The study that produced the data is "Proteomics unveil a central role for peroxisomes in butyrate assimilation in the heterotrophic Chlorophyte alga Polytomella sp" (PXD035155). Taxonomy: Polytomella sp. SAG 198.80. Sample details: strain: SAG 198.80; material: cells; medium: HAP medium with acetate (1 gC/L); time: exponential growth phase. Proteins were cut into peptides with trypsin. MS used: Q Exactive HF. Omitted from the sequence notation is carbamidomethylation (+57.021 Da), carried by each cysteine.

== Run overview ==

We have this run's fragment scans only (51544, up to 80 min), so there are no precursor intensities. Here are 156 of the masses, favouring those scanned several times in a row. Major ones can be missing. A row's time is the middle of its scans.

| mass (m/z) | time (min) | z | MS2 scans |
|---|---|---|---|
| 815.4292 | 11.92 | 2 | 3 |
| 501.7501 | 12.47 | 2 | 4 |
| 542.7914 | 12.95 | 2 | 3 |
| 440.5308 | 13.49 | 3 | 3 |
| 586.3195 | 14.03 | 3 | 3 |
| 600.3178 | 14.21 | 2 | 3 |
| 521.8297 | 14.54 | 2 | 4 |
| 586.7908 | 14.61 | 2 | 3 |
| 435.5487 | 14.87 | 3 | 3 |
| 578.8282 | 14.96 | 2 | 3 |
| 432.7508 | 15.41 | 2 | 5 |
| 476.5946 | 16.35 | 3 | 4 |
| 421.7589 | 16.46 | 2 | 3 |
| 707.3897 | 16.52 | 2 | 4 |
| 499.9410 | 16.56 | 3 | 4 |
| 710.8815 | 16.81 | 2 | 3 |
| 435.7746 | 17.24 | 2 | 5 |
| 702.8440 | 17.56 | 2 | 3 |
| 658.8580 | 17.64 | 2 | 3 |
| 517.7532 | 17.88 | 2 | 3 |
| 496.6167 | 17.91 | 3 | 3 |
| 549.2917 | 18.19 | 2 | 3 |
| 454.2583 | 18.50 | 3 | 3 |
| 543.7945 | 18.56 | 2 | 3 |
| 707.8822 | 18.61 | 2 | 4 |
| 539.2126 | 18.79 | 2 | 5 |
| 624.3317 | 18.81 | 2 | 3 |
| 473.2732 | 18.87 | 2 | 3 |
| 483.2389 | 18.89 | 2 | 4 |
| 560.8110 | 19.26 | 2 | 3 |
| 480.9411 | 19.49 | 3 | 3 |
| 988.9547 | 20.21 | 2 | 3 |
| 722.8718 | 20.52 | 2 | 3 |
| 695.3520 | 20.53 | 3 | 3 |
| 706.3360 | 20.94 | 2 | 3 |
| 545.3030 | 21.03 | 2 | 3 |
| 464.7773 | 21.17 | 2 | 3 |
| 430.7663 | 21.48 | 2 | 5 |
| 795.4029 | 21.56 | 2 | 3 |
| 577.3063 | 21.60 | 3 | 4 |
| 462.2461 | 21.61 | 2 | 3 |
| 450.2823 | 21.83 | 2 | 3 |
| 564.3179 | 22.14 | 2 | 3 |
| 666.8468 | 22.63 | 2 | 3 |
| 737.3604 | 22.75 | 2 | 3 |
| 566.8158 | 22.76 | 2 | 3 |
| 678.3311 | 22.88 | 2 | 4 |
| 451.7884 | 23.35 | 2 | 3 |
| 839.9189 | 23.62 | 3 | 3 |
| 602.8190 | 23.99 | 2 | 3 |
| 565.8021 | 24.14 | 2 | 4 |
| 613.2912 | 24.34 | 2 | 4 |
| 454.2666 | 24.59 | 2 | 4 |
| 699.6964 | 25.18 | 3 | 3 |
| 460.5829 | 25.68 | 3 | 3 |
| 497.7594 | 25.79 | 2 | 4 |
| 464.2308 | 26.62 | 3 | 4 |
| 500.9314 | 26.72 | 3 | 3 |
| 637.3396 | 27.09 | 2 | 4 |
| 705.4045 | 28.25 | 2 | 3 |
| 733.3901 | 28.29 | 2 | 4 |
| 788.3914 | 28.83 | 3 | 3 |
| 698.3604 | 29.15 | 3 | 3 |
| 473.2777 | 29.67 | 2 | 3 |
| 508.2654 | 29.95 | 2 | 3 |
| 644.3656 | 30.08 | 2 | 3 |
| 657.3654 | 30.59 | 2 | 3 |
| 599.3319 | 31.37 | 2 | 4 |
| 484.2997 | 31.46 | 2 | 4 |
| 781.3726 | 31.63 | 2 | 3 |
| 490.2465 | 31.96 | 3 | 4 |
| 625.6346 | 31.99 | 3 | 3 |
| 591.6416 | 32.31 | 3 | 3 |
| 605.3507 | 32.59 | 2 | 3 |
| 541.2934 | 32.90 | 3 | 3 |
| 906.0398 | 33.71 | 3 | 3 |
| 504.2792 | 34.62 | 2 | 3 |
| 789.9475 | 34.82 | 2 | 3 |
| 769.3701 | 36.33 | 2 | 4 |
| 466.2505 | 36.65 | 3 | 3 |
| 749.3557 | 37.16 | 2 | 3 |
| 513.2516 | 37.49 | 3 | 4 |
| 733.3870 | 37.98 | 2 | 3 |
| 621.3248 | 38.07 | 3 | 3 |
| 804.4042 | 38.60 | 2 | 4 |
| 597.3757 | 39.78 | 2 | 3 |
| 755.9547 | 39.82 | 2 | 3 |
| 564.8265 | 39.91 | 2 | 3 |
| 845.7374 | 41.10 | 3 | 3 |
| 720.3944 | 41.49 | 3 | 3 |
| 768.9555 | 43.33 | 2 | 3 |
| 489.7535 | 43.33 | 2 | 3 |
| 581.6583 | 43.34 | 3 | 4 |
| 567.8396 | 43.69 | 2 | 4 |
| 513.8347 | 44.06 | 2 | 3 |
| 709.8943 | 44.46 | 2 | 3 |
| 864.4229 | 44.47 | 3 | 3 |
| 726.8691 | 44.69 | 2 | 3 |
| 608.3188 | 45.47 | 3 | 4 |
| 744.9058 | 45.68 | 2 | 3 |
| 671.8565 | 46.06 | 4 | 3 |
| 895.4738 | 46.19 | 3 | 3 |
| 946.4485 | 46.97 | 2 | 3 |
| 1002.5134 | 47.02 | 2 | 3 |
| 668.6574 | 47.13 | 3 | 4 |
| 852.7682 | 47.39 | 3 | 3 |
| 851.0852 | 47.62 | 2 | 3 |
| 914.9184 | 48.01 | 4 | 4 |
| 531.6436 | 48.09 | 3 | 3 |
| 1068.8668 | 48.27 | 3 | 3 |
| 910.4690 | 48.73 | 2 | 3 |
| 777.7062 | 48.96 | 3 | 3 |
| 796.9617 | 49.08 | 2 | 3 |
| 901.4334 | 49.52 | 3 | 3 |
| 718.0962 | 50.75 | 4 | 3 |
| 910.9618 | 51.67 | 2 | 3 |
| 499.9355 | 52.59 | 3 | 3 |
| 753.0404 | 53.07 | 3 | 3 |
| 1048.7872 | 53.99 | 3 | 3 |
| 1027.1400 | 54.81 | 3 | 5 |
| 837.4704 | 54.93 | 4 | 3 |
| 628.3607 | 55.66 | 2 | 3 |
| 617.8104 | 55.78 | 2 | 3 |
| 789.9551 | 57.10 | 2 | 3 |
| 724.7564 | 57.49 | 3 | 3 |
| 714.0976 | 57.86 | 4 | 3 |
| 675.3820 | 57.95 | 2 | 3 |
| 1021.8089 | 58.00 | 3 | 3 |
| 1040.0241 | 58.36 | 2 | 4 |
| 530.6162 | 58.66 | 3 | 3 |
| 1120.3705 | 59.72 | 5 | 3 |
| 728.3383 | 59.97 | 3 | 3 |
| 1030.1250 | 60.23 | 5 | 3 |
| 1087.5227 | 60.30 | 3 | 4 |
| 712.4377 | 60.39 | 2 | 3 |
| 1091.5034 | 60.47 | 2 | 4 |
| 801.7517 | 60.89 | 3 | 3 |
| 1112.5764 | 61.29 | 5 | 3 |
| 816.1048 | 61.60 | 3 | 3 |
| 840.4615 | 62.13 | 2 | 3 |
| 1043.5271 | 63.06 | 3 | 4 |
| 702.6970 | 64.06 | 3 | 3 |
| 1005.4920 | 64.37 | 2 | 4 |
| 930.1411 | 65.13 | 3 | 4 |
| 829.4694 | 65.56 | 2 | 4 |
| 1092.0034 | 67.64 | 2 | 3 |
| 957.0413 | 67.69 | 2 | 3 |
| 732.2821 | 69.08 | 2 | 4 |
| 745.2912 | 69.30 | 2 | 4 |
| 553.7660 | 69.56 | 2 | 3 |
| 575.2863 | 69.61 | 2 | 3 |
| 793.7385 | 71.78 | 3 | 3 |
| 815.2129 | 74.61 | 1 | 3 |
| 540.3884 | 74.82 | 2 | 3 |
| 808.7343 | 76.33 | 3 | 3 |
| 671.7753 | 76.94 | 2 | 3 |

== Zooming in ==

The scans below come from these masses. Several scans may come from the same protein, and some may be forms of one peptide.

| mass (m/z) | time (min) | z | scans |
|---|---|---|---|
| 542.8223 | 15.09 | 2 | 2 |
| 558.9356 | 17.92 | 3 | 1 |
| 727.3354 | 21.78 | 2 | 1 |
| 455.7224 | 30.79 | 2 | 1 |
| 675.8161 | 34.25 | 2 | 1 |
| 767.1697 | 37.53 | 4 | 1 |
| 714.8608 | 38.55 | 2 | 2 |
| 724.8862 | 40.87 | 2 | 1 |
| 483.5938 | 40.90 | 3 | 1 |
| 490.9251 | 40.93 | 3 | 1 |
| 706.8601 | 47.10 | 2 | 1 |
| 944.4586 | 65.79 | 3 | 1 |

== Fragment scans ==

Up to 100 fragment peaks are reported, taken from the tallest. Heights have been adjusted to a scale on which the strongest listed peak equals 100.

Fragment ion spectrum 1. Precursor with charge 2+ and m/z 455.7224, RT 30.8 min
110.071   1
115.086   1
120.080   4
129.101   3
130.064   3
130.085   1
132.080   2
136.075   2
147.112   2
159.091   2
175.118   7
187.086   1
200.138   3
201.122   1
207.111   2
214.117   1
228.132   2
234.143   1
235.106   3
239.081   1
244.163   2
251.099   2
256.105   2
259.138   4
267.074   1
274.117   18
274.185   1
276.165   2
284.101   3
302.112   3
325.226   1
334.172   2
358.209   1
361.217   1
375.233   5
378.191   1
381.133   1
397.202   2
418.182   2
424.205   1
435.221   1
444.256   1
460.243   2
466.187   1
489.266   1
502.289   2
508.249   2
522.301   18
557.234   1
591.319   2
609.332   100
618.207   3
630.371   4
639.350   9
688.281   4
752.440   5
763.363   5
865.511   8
Plausible peptides: {"DWSFVTR": "99%"}
Peak assignments: 175.12 is y1, 276.17 is y2, 375.23 is y3, 522.30 is y4, 609.33 is y5, 302.11 is b2, 259.14 is y2-NH3, 358.21 is y3-NH3, 591.32 is y5-H2O, 284.10 is b2-H2O, 274.12 is a2, 201.12 is int(VT), 207.11 is int(SF-CO), 235.11 is int(SF), 334.17 is int(SFV), 435.22 is int(SFVT), 120.08 is immonium F, 159.09 is immonium W

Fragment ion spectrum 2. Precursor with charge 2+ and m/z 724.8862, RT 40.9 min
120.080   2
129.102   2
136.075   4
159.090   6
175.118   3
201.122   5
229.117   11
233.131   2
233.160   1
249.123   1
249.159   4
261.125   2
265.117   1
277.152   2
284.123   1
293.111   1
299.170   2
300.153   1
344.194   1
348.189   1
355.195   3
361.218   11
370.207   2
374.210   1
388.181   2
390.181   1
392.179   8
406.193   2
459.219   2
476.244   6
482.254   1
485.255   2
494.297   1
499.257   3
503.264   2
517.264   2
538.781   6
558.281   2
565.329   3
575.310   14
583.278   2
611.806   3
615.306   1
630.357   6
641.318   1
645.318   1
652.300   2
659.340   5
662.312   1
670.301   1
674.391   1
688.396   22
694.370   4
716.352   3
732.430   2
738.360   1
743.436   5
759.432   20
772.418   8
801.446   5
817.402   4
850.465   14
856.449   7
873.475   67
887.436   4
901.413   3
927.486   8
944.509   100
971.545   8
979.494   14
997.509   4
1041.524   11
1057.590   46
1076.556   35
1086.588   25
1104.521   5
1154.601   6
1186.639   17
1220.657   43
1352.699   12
Plausible peptides: {"VEYLANAIVDSVR": "99%"}
Peak assignments: 175.12 is y1, 361.22 is y3, 476.24 is y4, 575.31 is y5, 688.40 is y6, 759.43 is y7, 873.48 is y8, 944.51 is y9, 1057.59 is y10, 1220.66 is y11, 229.12 is b2, 392.18 is b3, 344.19 is y3-NH3, 459.22 is y4-NH3, 558.28 is y5-NH3, 927.49 is y9-NH3, 856.45 is b8-H2O, 201.12 is a2, 249.16 is int(YL-CO), 265.12 is int(EY-CO), 277.15 is int(YL), 293.11 is int(EY), 299.17 is int(LAN), 348.19 is int(YLA), 370.21 is int(LANA), 388.18 is int(EYL-H2O), 406.19 is int(EYL), 136.08 is immonium Y

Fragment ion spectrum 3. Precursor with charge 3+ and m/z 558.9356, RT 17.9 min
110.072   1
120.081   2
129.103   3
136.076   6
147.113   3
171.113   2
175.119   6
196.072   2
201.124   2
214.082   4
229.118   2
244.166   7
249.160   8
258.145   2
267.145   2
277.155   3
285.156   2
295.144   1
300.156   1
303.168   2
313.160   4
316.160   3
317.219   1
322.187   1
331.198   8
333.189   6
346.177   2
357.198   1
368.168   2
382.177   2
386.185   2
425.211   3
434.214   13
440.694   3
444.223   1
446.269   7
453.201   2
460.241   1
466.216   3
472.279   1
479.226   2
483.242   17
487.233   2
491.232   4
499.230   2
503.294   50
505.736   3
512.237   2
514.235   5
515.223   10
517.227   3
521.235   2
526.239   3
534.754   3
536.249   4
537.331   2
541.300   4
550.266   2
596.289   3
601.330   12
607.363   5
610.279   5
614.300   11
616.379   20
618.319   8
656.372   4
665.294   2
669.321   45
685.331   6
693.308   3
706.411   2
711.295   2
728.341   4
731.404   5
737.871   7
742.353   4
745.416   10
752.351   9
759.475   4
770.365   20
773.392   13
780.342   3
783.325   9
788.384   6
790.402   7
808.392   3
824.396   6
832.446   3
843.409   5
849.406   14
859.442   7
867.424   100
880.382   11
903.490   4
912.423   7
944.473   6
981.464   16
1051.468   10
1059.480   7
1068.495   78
Plausible peptides: {"GSSVYISNPTWGNHR": "99%"}
Peak assignments: 175.12 is y1, 483.24 is y4, 669.32 is y5, 770.37 is y6, 867.42 is y7, 434.21 is y7^2+, 981.46 is y8, 491.23 is y8^2+, 1068.50 is y9, 534.75 is y9^2+, 808.39 is b8, 466.22 is y4-NH3, 752.35 is y6-H2O, 849.41 is y7-H2O, 425.21 is y7-H2O^2+, 1051.47 is y9-NH3, 526.24 is y9-NH3^2+, 214.08 is b3-H2O, 201.12 is int(IS), 249.16 is int(YI-CO), 277.16 is int(YI), 499.23 is int(NPTW), 693.31 is int(PTWGNH), 110.07 is immonium H, 136.08 is immonium Y

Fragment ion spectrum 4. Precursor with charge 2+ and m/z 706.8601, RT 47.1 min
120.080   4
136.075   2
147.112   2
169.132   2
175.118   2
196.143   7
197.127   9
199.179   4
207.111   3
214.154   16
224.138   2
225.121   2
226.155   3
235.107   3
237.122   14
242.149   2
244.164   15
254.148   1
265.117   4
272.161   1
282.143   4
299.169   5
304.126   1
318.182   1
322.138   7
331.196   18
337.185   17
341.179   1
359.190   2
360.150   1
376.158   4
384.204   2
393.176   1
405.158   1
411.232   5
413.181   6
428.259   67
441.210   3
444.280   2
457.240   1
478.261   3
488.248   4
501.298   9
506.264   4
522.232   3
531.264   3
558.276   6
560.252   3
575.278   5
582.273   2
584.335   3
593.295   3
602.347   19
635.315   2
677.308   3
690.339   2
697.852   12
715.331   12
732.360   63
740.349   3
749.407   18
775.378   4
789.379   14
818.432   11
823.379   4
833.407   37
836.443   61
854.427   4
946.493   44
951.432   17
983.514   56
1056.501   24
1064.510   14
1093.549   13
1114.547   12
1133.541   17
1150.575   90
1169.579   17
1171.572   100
Plausible peptides: {"QIGMFSFTGLSPK": "99%"}
Peak assignments: 147.11 is y1, 244.16 is y2, 331.20 is y3, 444.28 is y4, 501.30 is y5, 602.35 is y6, 749.41 is y7, 836.44 is y8, 983.51 is y9, 1114.55 is y10, 1171.57 is y11, 242.15 is b2, 299.17 is b3, 226.16 is y2-H2O, 584.34 is y6-H2O, 818.43 is y8-H2O, 224.14 is b2-H2O, 225.12 is b2-NH3, 282.14 is b3-NH3, 413.18 is b4-NH3, 560.25 is b5-NH3, 951.43 is b9-H2O, 1064.51 is b10-H2O, 214.15 is a2, 697.85 is precursor-H2O^2+, 207.11 is int(FS-CO), 235.11 is int(FS), 254.15 is int(TGL-H2O), 272.16 is int(TGL), 359.19 is int(TGLS), 393.18 is int(SFTG), 120.08 is immonium F

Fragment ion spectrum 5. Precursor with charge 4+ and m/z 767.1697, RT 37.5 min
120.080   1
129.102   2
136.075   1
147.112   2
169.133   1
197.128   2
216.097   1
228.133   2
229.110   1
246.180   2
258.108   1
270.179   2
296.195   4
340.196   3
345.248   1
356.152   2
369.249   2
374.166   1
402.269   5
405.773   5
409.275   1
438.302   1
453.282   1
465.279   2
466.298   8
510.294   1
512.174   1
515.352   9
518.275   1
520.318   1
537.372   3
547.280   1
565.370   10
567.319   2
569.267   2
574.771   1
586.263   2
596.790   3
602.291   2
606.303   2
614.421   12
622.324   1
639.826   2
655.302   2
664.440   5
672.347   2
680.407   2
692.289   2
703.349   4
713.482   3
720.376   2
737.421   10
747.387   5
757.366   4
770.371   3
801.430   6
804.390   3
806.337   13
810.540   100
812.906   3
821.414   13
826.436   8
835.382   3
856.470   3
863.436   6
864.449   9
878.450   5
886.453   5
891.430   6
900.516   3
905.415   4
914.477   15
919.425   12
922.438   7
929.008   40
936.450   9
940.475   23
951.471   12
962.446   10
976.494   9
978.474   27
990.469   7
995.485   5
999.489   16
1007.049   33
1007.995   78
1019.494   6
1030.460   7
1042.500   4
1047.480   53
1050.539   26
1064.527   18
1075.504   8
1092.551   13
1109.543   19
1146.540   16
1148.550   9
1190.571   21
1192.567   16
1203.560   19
Plausible peptides: {"ASTNPNKLNLGVGAYRDENLQPVVLGVVK": "99%"}
Peak assignments: 147.11 is y1, 246.18 is y2, 345.25 is y3, 402.27 is y4, 515.35 is y5, 614.42 is y6, 713.48 is y7, 810.54 is y8, 405.77 is y8^2+, 929.01 is y17^2+, 1007.05 is y19^2+, 374.17 is b4, 826.44 is b8, 940.48 is b9, 886.45 is b17^2+, 1008.00 is b19^2+, 1064.53 is b20^2+, 129.10 is y1-H2O, 856.47 is y15-NH3^2+, 356.15 is b4-H2O, 518.28 is b10-H2O^2+, 547.28 is b11-NH3^2+, 999.49 is b19-NH3^2+, 169.13 is int(PV-CO), 197.13 is int(PV), 216.10 is int(TN), 228.13 is int(LN), 270.18 is int(LGV), 296.20 is int(PVV), 340.20 is int(PNK), 369.25 is int(VVLG), 409.28 is int(PVVL), 453.28 is int(PNKL), 466.30 is int(PVVLG), 565.37 is int(PVVLGV), 567.32 is int(PNKLN), 680.41 is int(PNKLNL), 136.08 is immonium Y

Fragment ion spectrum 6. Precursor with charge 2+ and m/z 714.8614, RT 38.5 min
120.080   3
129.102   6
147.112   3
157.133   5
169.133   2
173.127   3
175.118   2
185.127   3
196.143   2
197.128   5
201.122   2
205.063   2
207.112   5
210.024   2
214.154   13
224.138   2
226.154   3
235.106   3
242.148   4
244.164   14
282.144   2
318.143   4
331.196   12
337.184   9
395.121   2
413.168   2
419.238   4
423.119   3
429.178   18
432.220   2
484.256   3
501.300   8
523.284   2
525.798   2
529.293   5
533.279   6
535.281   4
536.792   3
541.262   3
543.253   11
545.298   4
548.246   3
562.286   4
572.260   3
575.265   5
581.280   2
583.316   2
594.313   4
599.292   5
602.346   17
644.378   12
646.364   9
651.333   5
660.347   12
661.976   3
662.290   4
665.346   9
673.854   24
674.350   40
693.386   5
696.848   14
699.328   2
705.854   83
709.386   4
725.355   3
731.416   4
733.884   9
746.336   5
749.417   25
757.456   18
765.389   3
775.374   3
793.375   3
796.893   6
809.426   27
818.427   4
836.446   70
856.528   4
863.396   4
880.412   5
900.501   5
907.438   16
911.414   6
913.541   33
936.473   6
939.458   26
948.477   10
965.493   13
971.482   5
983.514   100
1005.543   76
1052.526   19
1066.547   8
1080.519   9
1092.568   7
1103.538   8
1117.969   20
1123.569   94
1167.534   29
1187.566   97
Relative to scan 4, the neutral mass is about 16.00 Da heavier. Shared peaks include scan 4's y1, y2, y3, y5, y6, y7, y8 and y9. Shifted by that mass: that scan's y11 to 1187.57.
Plausible peptides: {"QIGM(ox)FSFTGLSPK": "99%"}
Peak assignments: 147.11 is y1, 244.16 is y2, 331.20 is y3, 501.30 is y5, 602.35 is y6, 749.42 is y7, 836.45 is y8, 983.51 is y9, 1187.57 is y11, 242.15 is b2, 129.10 is y1-H2O, 226.15 is y2-H2O, 1066.55 is y10-CH4SO, 1123.57 is y11-CH4SO, 224.14 is b2-H2O, 282.14 is b3-NH3, 429.18 is b4-NH3, 575.27 is b5-H2O, 662.29 is b6-H2O, 1080.52 is b10-H2O, 1167.53 is b11-H2O, 214.15 is a2, 705.85 is precursor-H2O^2+, 173.13 is int(LS-CO), 201.12 is int(LS), 205.06 is int(GM(ox)), 207.11 is int(FS-CO), 235.11 is int(FS), 120.08 is immonium F

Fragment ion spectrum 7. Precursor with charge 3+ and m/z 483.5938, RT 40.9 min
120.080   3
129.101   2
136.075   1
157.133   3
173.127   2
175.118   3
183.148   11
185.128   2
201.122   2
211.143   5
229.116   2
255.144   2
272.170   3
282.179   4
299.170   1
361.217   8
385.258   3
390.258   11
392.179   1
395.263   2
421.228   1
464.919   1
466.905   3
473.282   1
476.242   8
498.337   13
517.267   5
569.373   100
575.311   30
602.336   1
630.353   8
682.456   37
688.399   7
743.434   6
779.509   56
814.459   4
The same neutral mass as scan 2, in a different charge state and at about the same time. Shared peaks include scan 2's b2, b3, y1, y3, y4, y5 and y6.
Plausible peptides: {"VEYLANAIVDSVR": "99%"}
Peak assignments: 175.12 is y1, 361.22 is y3, 476.24 is y4, 575.31 is y5, 688.40 is y6, 229.12 is b2, 392.18 is b3, 201.12 is a2, 136.08 is immonium Y

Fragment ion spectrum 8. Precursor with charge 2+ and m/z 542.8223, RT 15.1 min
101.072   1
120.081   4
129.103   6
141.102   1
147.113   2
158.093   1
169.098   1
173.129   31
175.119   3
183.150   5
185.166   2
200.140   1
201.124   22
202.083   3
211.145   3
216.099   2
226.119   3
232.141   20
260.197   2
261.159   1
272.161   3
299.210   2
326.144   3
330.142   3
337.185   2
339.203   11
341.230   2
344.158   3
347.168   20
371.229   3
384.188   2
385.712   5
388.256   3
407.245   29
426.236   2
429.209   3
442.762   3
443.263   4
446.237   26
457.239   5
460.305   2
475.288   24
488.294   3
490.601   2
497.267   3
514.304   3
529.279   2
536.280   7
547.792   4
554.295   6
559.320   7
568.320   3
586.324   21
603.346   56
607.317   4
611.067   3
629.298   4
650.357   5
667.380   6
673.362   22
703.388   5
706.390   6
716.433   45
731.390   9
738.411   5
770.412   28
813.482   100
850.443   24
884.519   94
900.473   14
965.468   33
Plausible peptides: {"TVAPIQSQLK": "99%"}
Peak assignments: 147.11 is y1, 260.20 is y2, 388.26 is y3, 475.29 is y4, 603.35 is y5, 716.43 is y6, 813.48 is y7, 407.25 is y7^2+, 884.52 is y8, 442.76 is y8^2+, 201.12 is b2, 272.16 is b3, 129.10 is y1-H2O, 371.23 is y3-NH3, 586.32 is y5-NH3, 173.13 is a2, 141.10 is int(AP-CO), 169.10 is int(AP), 183.15 is int(PI-CO), 211.15 is int(PI), 216.10 is int(QS), 326.14 is int(QSQ-H2O), 339.20 is int(PIQ), 344.16 is int(QSQ), 426.24 is int(PIQS), 457.24 is int(IQSQ), 554.30 is int(PIQSQ), 667.38 is int(PIQSQL), 101.07 is immonium Q

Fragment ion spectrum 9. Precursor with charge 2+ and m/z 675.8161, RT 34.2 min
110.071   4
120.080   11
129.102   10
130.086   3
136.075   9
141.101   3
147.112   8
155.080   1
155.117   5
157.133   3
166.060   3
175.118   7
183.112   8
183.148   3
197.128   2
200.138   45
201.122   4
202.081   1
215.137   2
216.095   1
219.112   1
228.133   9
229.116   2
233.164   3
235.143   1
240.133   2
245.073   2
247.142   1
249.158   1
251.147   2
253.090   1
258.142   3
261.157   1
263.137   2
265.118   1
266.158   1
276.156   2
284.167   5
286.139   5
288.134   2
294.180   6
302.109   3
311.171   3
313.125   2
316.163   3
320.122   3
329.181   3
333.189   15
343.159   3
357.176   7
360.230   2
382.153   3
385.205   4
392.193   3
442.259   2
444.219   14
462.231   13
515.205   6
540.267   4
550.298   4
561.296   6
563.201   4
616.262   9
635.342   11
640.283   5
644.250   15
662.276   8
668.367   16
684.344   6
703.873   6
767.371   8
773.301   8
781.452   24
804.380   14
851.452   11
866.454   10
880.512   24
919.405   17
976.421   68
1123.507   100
Plausible peptides: {"NIFGDENVEWK": "99%"}
Peak assignments: 147.11 is y1, 333.19 is y2, 462.23 is y3, 561.30 is y4, 804.38 is y6, 919.41 is y7, 976.42 is y8, 1123.51 is y9, 228.13 is b2, 129.10 is y1-H2O, 130.09 is y1-NH3, 316.16 is y2-NH3, 444.22 is y3-H2O, 773.30 is b7-NH3, 200.14 is a2, 201.12 is int(VE-CO), 229.12 is int(VE), 233.16 is int(IF-CO), 245.07 is int(DE), 261.16 is int(IF), 320.12 is int(FGD), 343.16 is int(ENV), 120.08 is immonium F

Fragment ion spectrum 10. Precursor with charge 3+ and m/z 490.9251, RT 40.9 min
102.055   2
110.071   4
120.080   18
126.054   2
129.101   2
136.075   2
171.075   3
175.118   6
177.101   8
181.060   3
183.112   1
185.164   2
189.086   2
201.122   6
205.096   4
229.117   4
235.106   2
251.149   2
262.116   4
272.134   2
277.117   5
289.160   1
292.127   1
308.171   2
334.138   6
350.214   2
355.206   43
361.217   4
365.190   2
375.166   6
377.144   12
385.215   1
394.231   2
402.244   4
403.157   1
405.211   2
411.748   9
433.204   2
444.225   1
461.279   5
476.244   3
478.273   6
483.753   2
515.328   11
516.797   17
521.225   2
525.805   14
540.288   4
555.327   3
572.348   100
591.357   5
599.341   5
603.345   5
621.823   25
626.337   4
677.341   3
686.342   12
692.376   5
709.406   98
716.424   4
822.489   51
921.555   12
Plausible peptides: {"VEYLANAIVDSVR + a sodium ion in place of a proton (+21.982 Da) (site open)": "30%"}
Peak assignments: 175.12 is y1, 361.22 is y3, 483.75 is y9^2+, 540.29 is y10^2+, 621.82 is y11^2+, 686.34 is y12^2+, 229.12 is b2, 677.34 is y12-H2O^2+, 201.12 is a2, 102.06 is immonium E, 136.08 is immonium Y

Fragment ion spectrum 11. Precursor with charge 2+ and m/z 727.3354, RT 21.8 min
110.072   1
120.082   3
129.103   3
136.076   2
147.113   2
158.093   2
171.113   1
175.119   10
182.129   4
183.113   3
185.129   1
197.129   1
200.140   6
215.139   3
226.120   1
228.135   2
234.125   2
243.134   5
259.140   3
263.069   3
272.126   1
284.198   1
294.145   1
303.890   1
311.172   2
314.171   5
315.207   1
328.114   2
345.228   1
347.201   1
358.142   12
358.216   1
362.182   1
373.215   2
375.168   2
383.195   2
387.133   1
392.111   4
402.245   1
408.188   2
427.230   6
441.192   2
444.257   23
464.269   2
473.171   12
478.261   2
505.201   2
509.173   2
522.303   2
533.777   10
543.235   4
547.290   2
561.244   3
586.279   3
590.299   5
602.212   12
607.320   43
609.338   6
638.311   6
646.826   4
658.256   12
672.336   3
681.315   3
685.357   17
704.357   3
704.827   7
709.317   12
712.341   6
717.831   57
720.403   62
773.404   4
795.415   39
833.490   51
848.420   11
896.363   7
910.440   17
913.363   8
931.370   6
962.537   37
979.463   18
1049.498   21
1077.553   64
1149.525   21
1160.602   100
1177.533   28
Plausible peptides: {"CPERDWSFVTR picked at isotope +1": "99%"}
Peak assignments: 175.12 is y1, 522.30 is y4, 609.34 is y5, 795.42 is y6, 910.44 is y7, 533.78 is y8^2+, 646.83 is y10^2+, 387.13 is b3, 543.24 is b4, 658.26 is b5, 931.37 is b7, 158.09 is y1-NH3, 259.14 is y2-NH3, 638.31 is y10-NH3^2+, 913.36 is b7-H2O, 717.83 is precursor-H2O^2+, 120.08 is immonium F

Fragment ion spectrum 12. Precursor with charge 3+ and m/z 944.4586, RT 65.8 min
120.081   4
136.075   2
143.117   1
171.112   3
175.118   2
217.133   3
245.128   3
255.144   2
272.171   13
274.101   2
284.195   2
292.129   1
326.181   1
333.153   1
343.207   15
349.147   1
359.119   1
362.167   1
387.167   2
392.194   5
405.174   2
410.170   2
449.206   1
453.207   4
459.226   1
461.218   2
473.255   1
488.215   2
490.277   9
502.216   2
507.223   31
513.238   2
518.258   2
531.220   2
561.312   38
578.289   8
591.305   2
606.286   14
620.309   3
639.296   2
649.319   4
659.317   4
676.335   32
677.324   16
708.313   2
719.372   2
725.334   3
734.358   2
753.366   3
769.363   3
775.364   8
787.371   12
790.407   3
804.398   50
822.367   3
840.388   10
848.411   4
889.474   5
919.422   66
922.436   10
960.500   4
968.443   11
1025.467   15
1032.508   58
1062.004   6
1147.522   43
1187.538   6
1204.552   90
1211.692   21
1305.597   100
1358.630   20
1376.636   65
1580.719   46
Plausible peptides: {"GLLPFFDVAYQGFATGDLDQDAFAPR": "99%"}
Peak assignments: 175.12 is y1, 272.17 is y2, 343.21 is y3, 490.28 is y4, 561.31 is y5, 676.34 is y6, 804.40 is y7, 919.42 is y8, 1032.51 is y9, 1147.52 is y10, 1204.55 is y11, 1305.60 is y12, 1376.64 is y13, 1580.72 is y15, 171.11 is b2, 284.20 is b3, 790.41 is b7, 889.47 is b8, 960.50 is b9, 255.14 is y2-NH3, 326.18 is y3-NH3, 473.26 is y4-NH3, 659.32 is y6-NH3, 787.37 is y7-NH3, 1187.54 is y11-NH3, 1358.63 is y13-H2O, 143.12 is a2, 217.13 is int(PF-CO), 245.13 is int(PF), 274.10 is int(TGD), 292.13 is int(YQ), 333.15 is int(QGF), 349.15 is int(YQG), 359.12 is int(DQD), 362.17 is int(FDV), 392.19 is int(PFF), 405.17 is int(DAFA), 410.17 is int(FFD), 507.22 is int(PFFD), 606.29 is int(PFFDV), 677.32 is int(PFFDVA), 120.08 is immonium F, 136.08 is immonium Y

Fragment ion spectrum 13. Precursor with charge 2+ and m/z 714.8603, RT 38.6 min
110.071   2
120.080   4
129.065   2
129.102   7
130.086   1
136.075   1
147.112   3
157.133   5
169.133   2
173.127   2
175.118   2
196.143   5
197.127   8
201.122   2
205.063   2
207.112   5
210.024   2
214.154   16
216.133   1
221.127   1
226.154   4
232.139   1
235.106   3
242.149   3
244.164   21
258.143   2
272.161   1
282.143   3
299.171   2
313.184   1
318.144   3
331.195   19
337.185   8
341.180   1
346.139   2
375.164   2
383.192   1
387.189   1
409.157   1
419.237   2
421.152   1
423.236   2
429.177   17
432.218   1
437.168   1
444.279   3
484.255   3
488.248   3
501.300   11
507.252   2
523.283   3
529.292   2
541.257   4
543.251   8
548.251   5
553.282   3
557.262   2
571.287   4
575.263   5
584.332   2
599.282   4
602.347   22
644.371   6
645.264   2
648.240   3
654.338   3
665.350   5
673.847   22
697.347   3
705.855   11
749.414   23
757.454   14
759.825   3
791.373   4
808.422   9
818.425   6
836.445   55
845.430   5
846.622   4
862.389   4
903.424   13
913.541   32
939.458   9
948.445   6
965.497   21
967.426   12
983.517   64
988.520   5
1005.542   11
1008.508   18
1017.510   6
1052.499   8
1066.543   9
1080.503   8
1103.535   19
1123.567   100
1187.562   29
The same precursor as scan 6 and at about the same time. Shared peaks include scan 6's y2, y3, y5, y6, y7, y8, y9 and y11.
Plausible peptides: {"QIGM(ox)FSFTGLSPK": "99%"}
Peak assignments: 147.11 is y1, 244.16 is y2, 331.20 is y3, 444.28 is y4, 501.30 is y5, 602.35 is y6, 749.41 is y7, 836.45 is y8, 983.52 is y9, 1187.56 is y11, 242.15 is b2, 299.17 is b3, 129.10 is y1-H2O, 130.09 is y1-NH3, 226.15 is y2-H2O, 313.18 is y3-H2O, 584.33 is y6-H2O, 965.50 is y9-H2O, 1066.54 is y10-CH4SO, 557.26 is y10-NH3^2+, 1123.57 is y11-CH4SO, 282.14 is b3-NH3, 429.18 is b4-NH3, 575.26 is b5-H2O, 967.43 is b9-H2O, 1080.50 is b10-H2O, 214.15 is a2, 705.86 is precursor-H2O^2+, 173.13 is int(LS-CO), 201.12 is int(LS), 205.06 is int(GM(ox)), 207.11 is int(FS-CO), 235.11 is int(FS), 258.14 is int(GLS), 272.16 is int(TGL), 318.14 is int(IGM(ox)), 120.08 is immonium F

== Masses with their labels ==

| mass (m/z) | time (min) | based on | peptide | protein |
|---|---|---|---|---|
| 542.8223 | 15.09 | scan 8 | TVAPIQSQLK | Aspartate aminotransferase (A0A7S0YPE3) |
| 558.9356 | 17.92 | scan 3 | GSSVYISNPTWGNHR | Aspartate aminotransferase (A0A7S0YPE3) |
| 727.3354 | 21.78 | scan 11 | CPERDWSFVTR picked at isotope +1 | Aspartate aminotransferase (A0A7S0YPE3) |
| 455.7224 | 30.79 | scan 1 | DWSFVTR | Aspartate aminotransferase (A0A7S0YPE3) |
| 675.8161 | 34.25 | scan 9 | NIFGDENVEWK | Aspartate aminotransferase (A0A7S0YPE3) |
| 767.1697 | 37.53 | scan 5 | ASTNPNKLNLGVGAYRDENLQPVVLGVVK | Aspartate aminotransferase (A0A7S0YPE3) |
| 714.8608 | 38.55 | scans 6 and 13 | QIGM(ox)FSFTGLSPK | Aspartate aminotransferase (A0A7S0YPE3) |
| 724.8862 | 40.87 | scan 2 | VEYLANAIVDSVR | Aspartate aminotransferase (A0A7S0YPE3) |
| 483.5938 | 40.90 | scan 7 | VEYLANAIVDSVR | Aspartate aminotransferase (A0A7S0YPE3) |
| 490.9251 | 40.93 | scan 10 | VEYLANAIVDSVR plus a sodium ion in place of a proton (+21.982 Da), site not determined (only a guess) | Aspartate aminotransferase (A0A7S0YPE3), if the peptide is right |
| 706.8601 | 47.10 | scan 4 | QIGMFSFTGLSPK | Aspartate aminotransferase (A0A7S0YPE3) |
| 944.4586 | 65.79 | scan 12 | GLLPFFDVAYQGFATGDLDQDAFAPR | Aspartate aminotransferase (A0A7S0YPE3) |

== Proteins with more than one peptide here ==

- Scans 1, 2, 3, 4, 5, 6, 7, 8, 9, 11, 12 and 13: 9 peptides of Aspartate aminotransferase (PPAR00522_LOCUS18601, A0A7S0YPE3, Polytomella parva). These scans cover residues 69-97, 167-192, 252-277, 315-324, 381-404 and 433-445 of its 450 residues. Scan 10 may belong here too.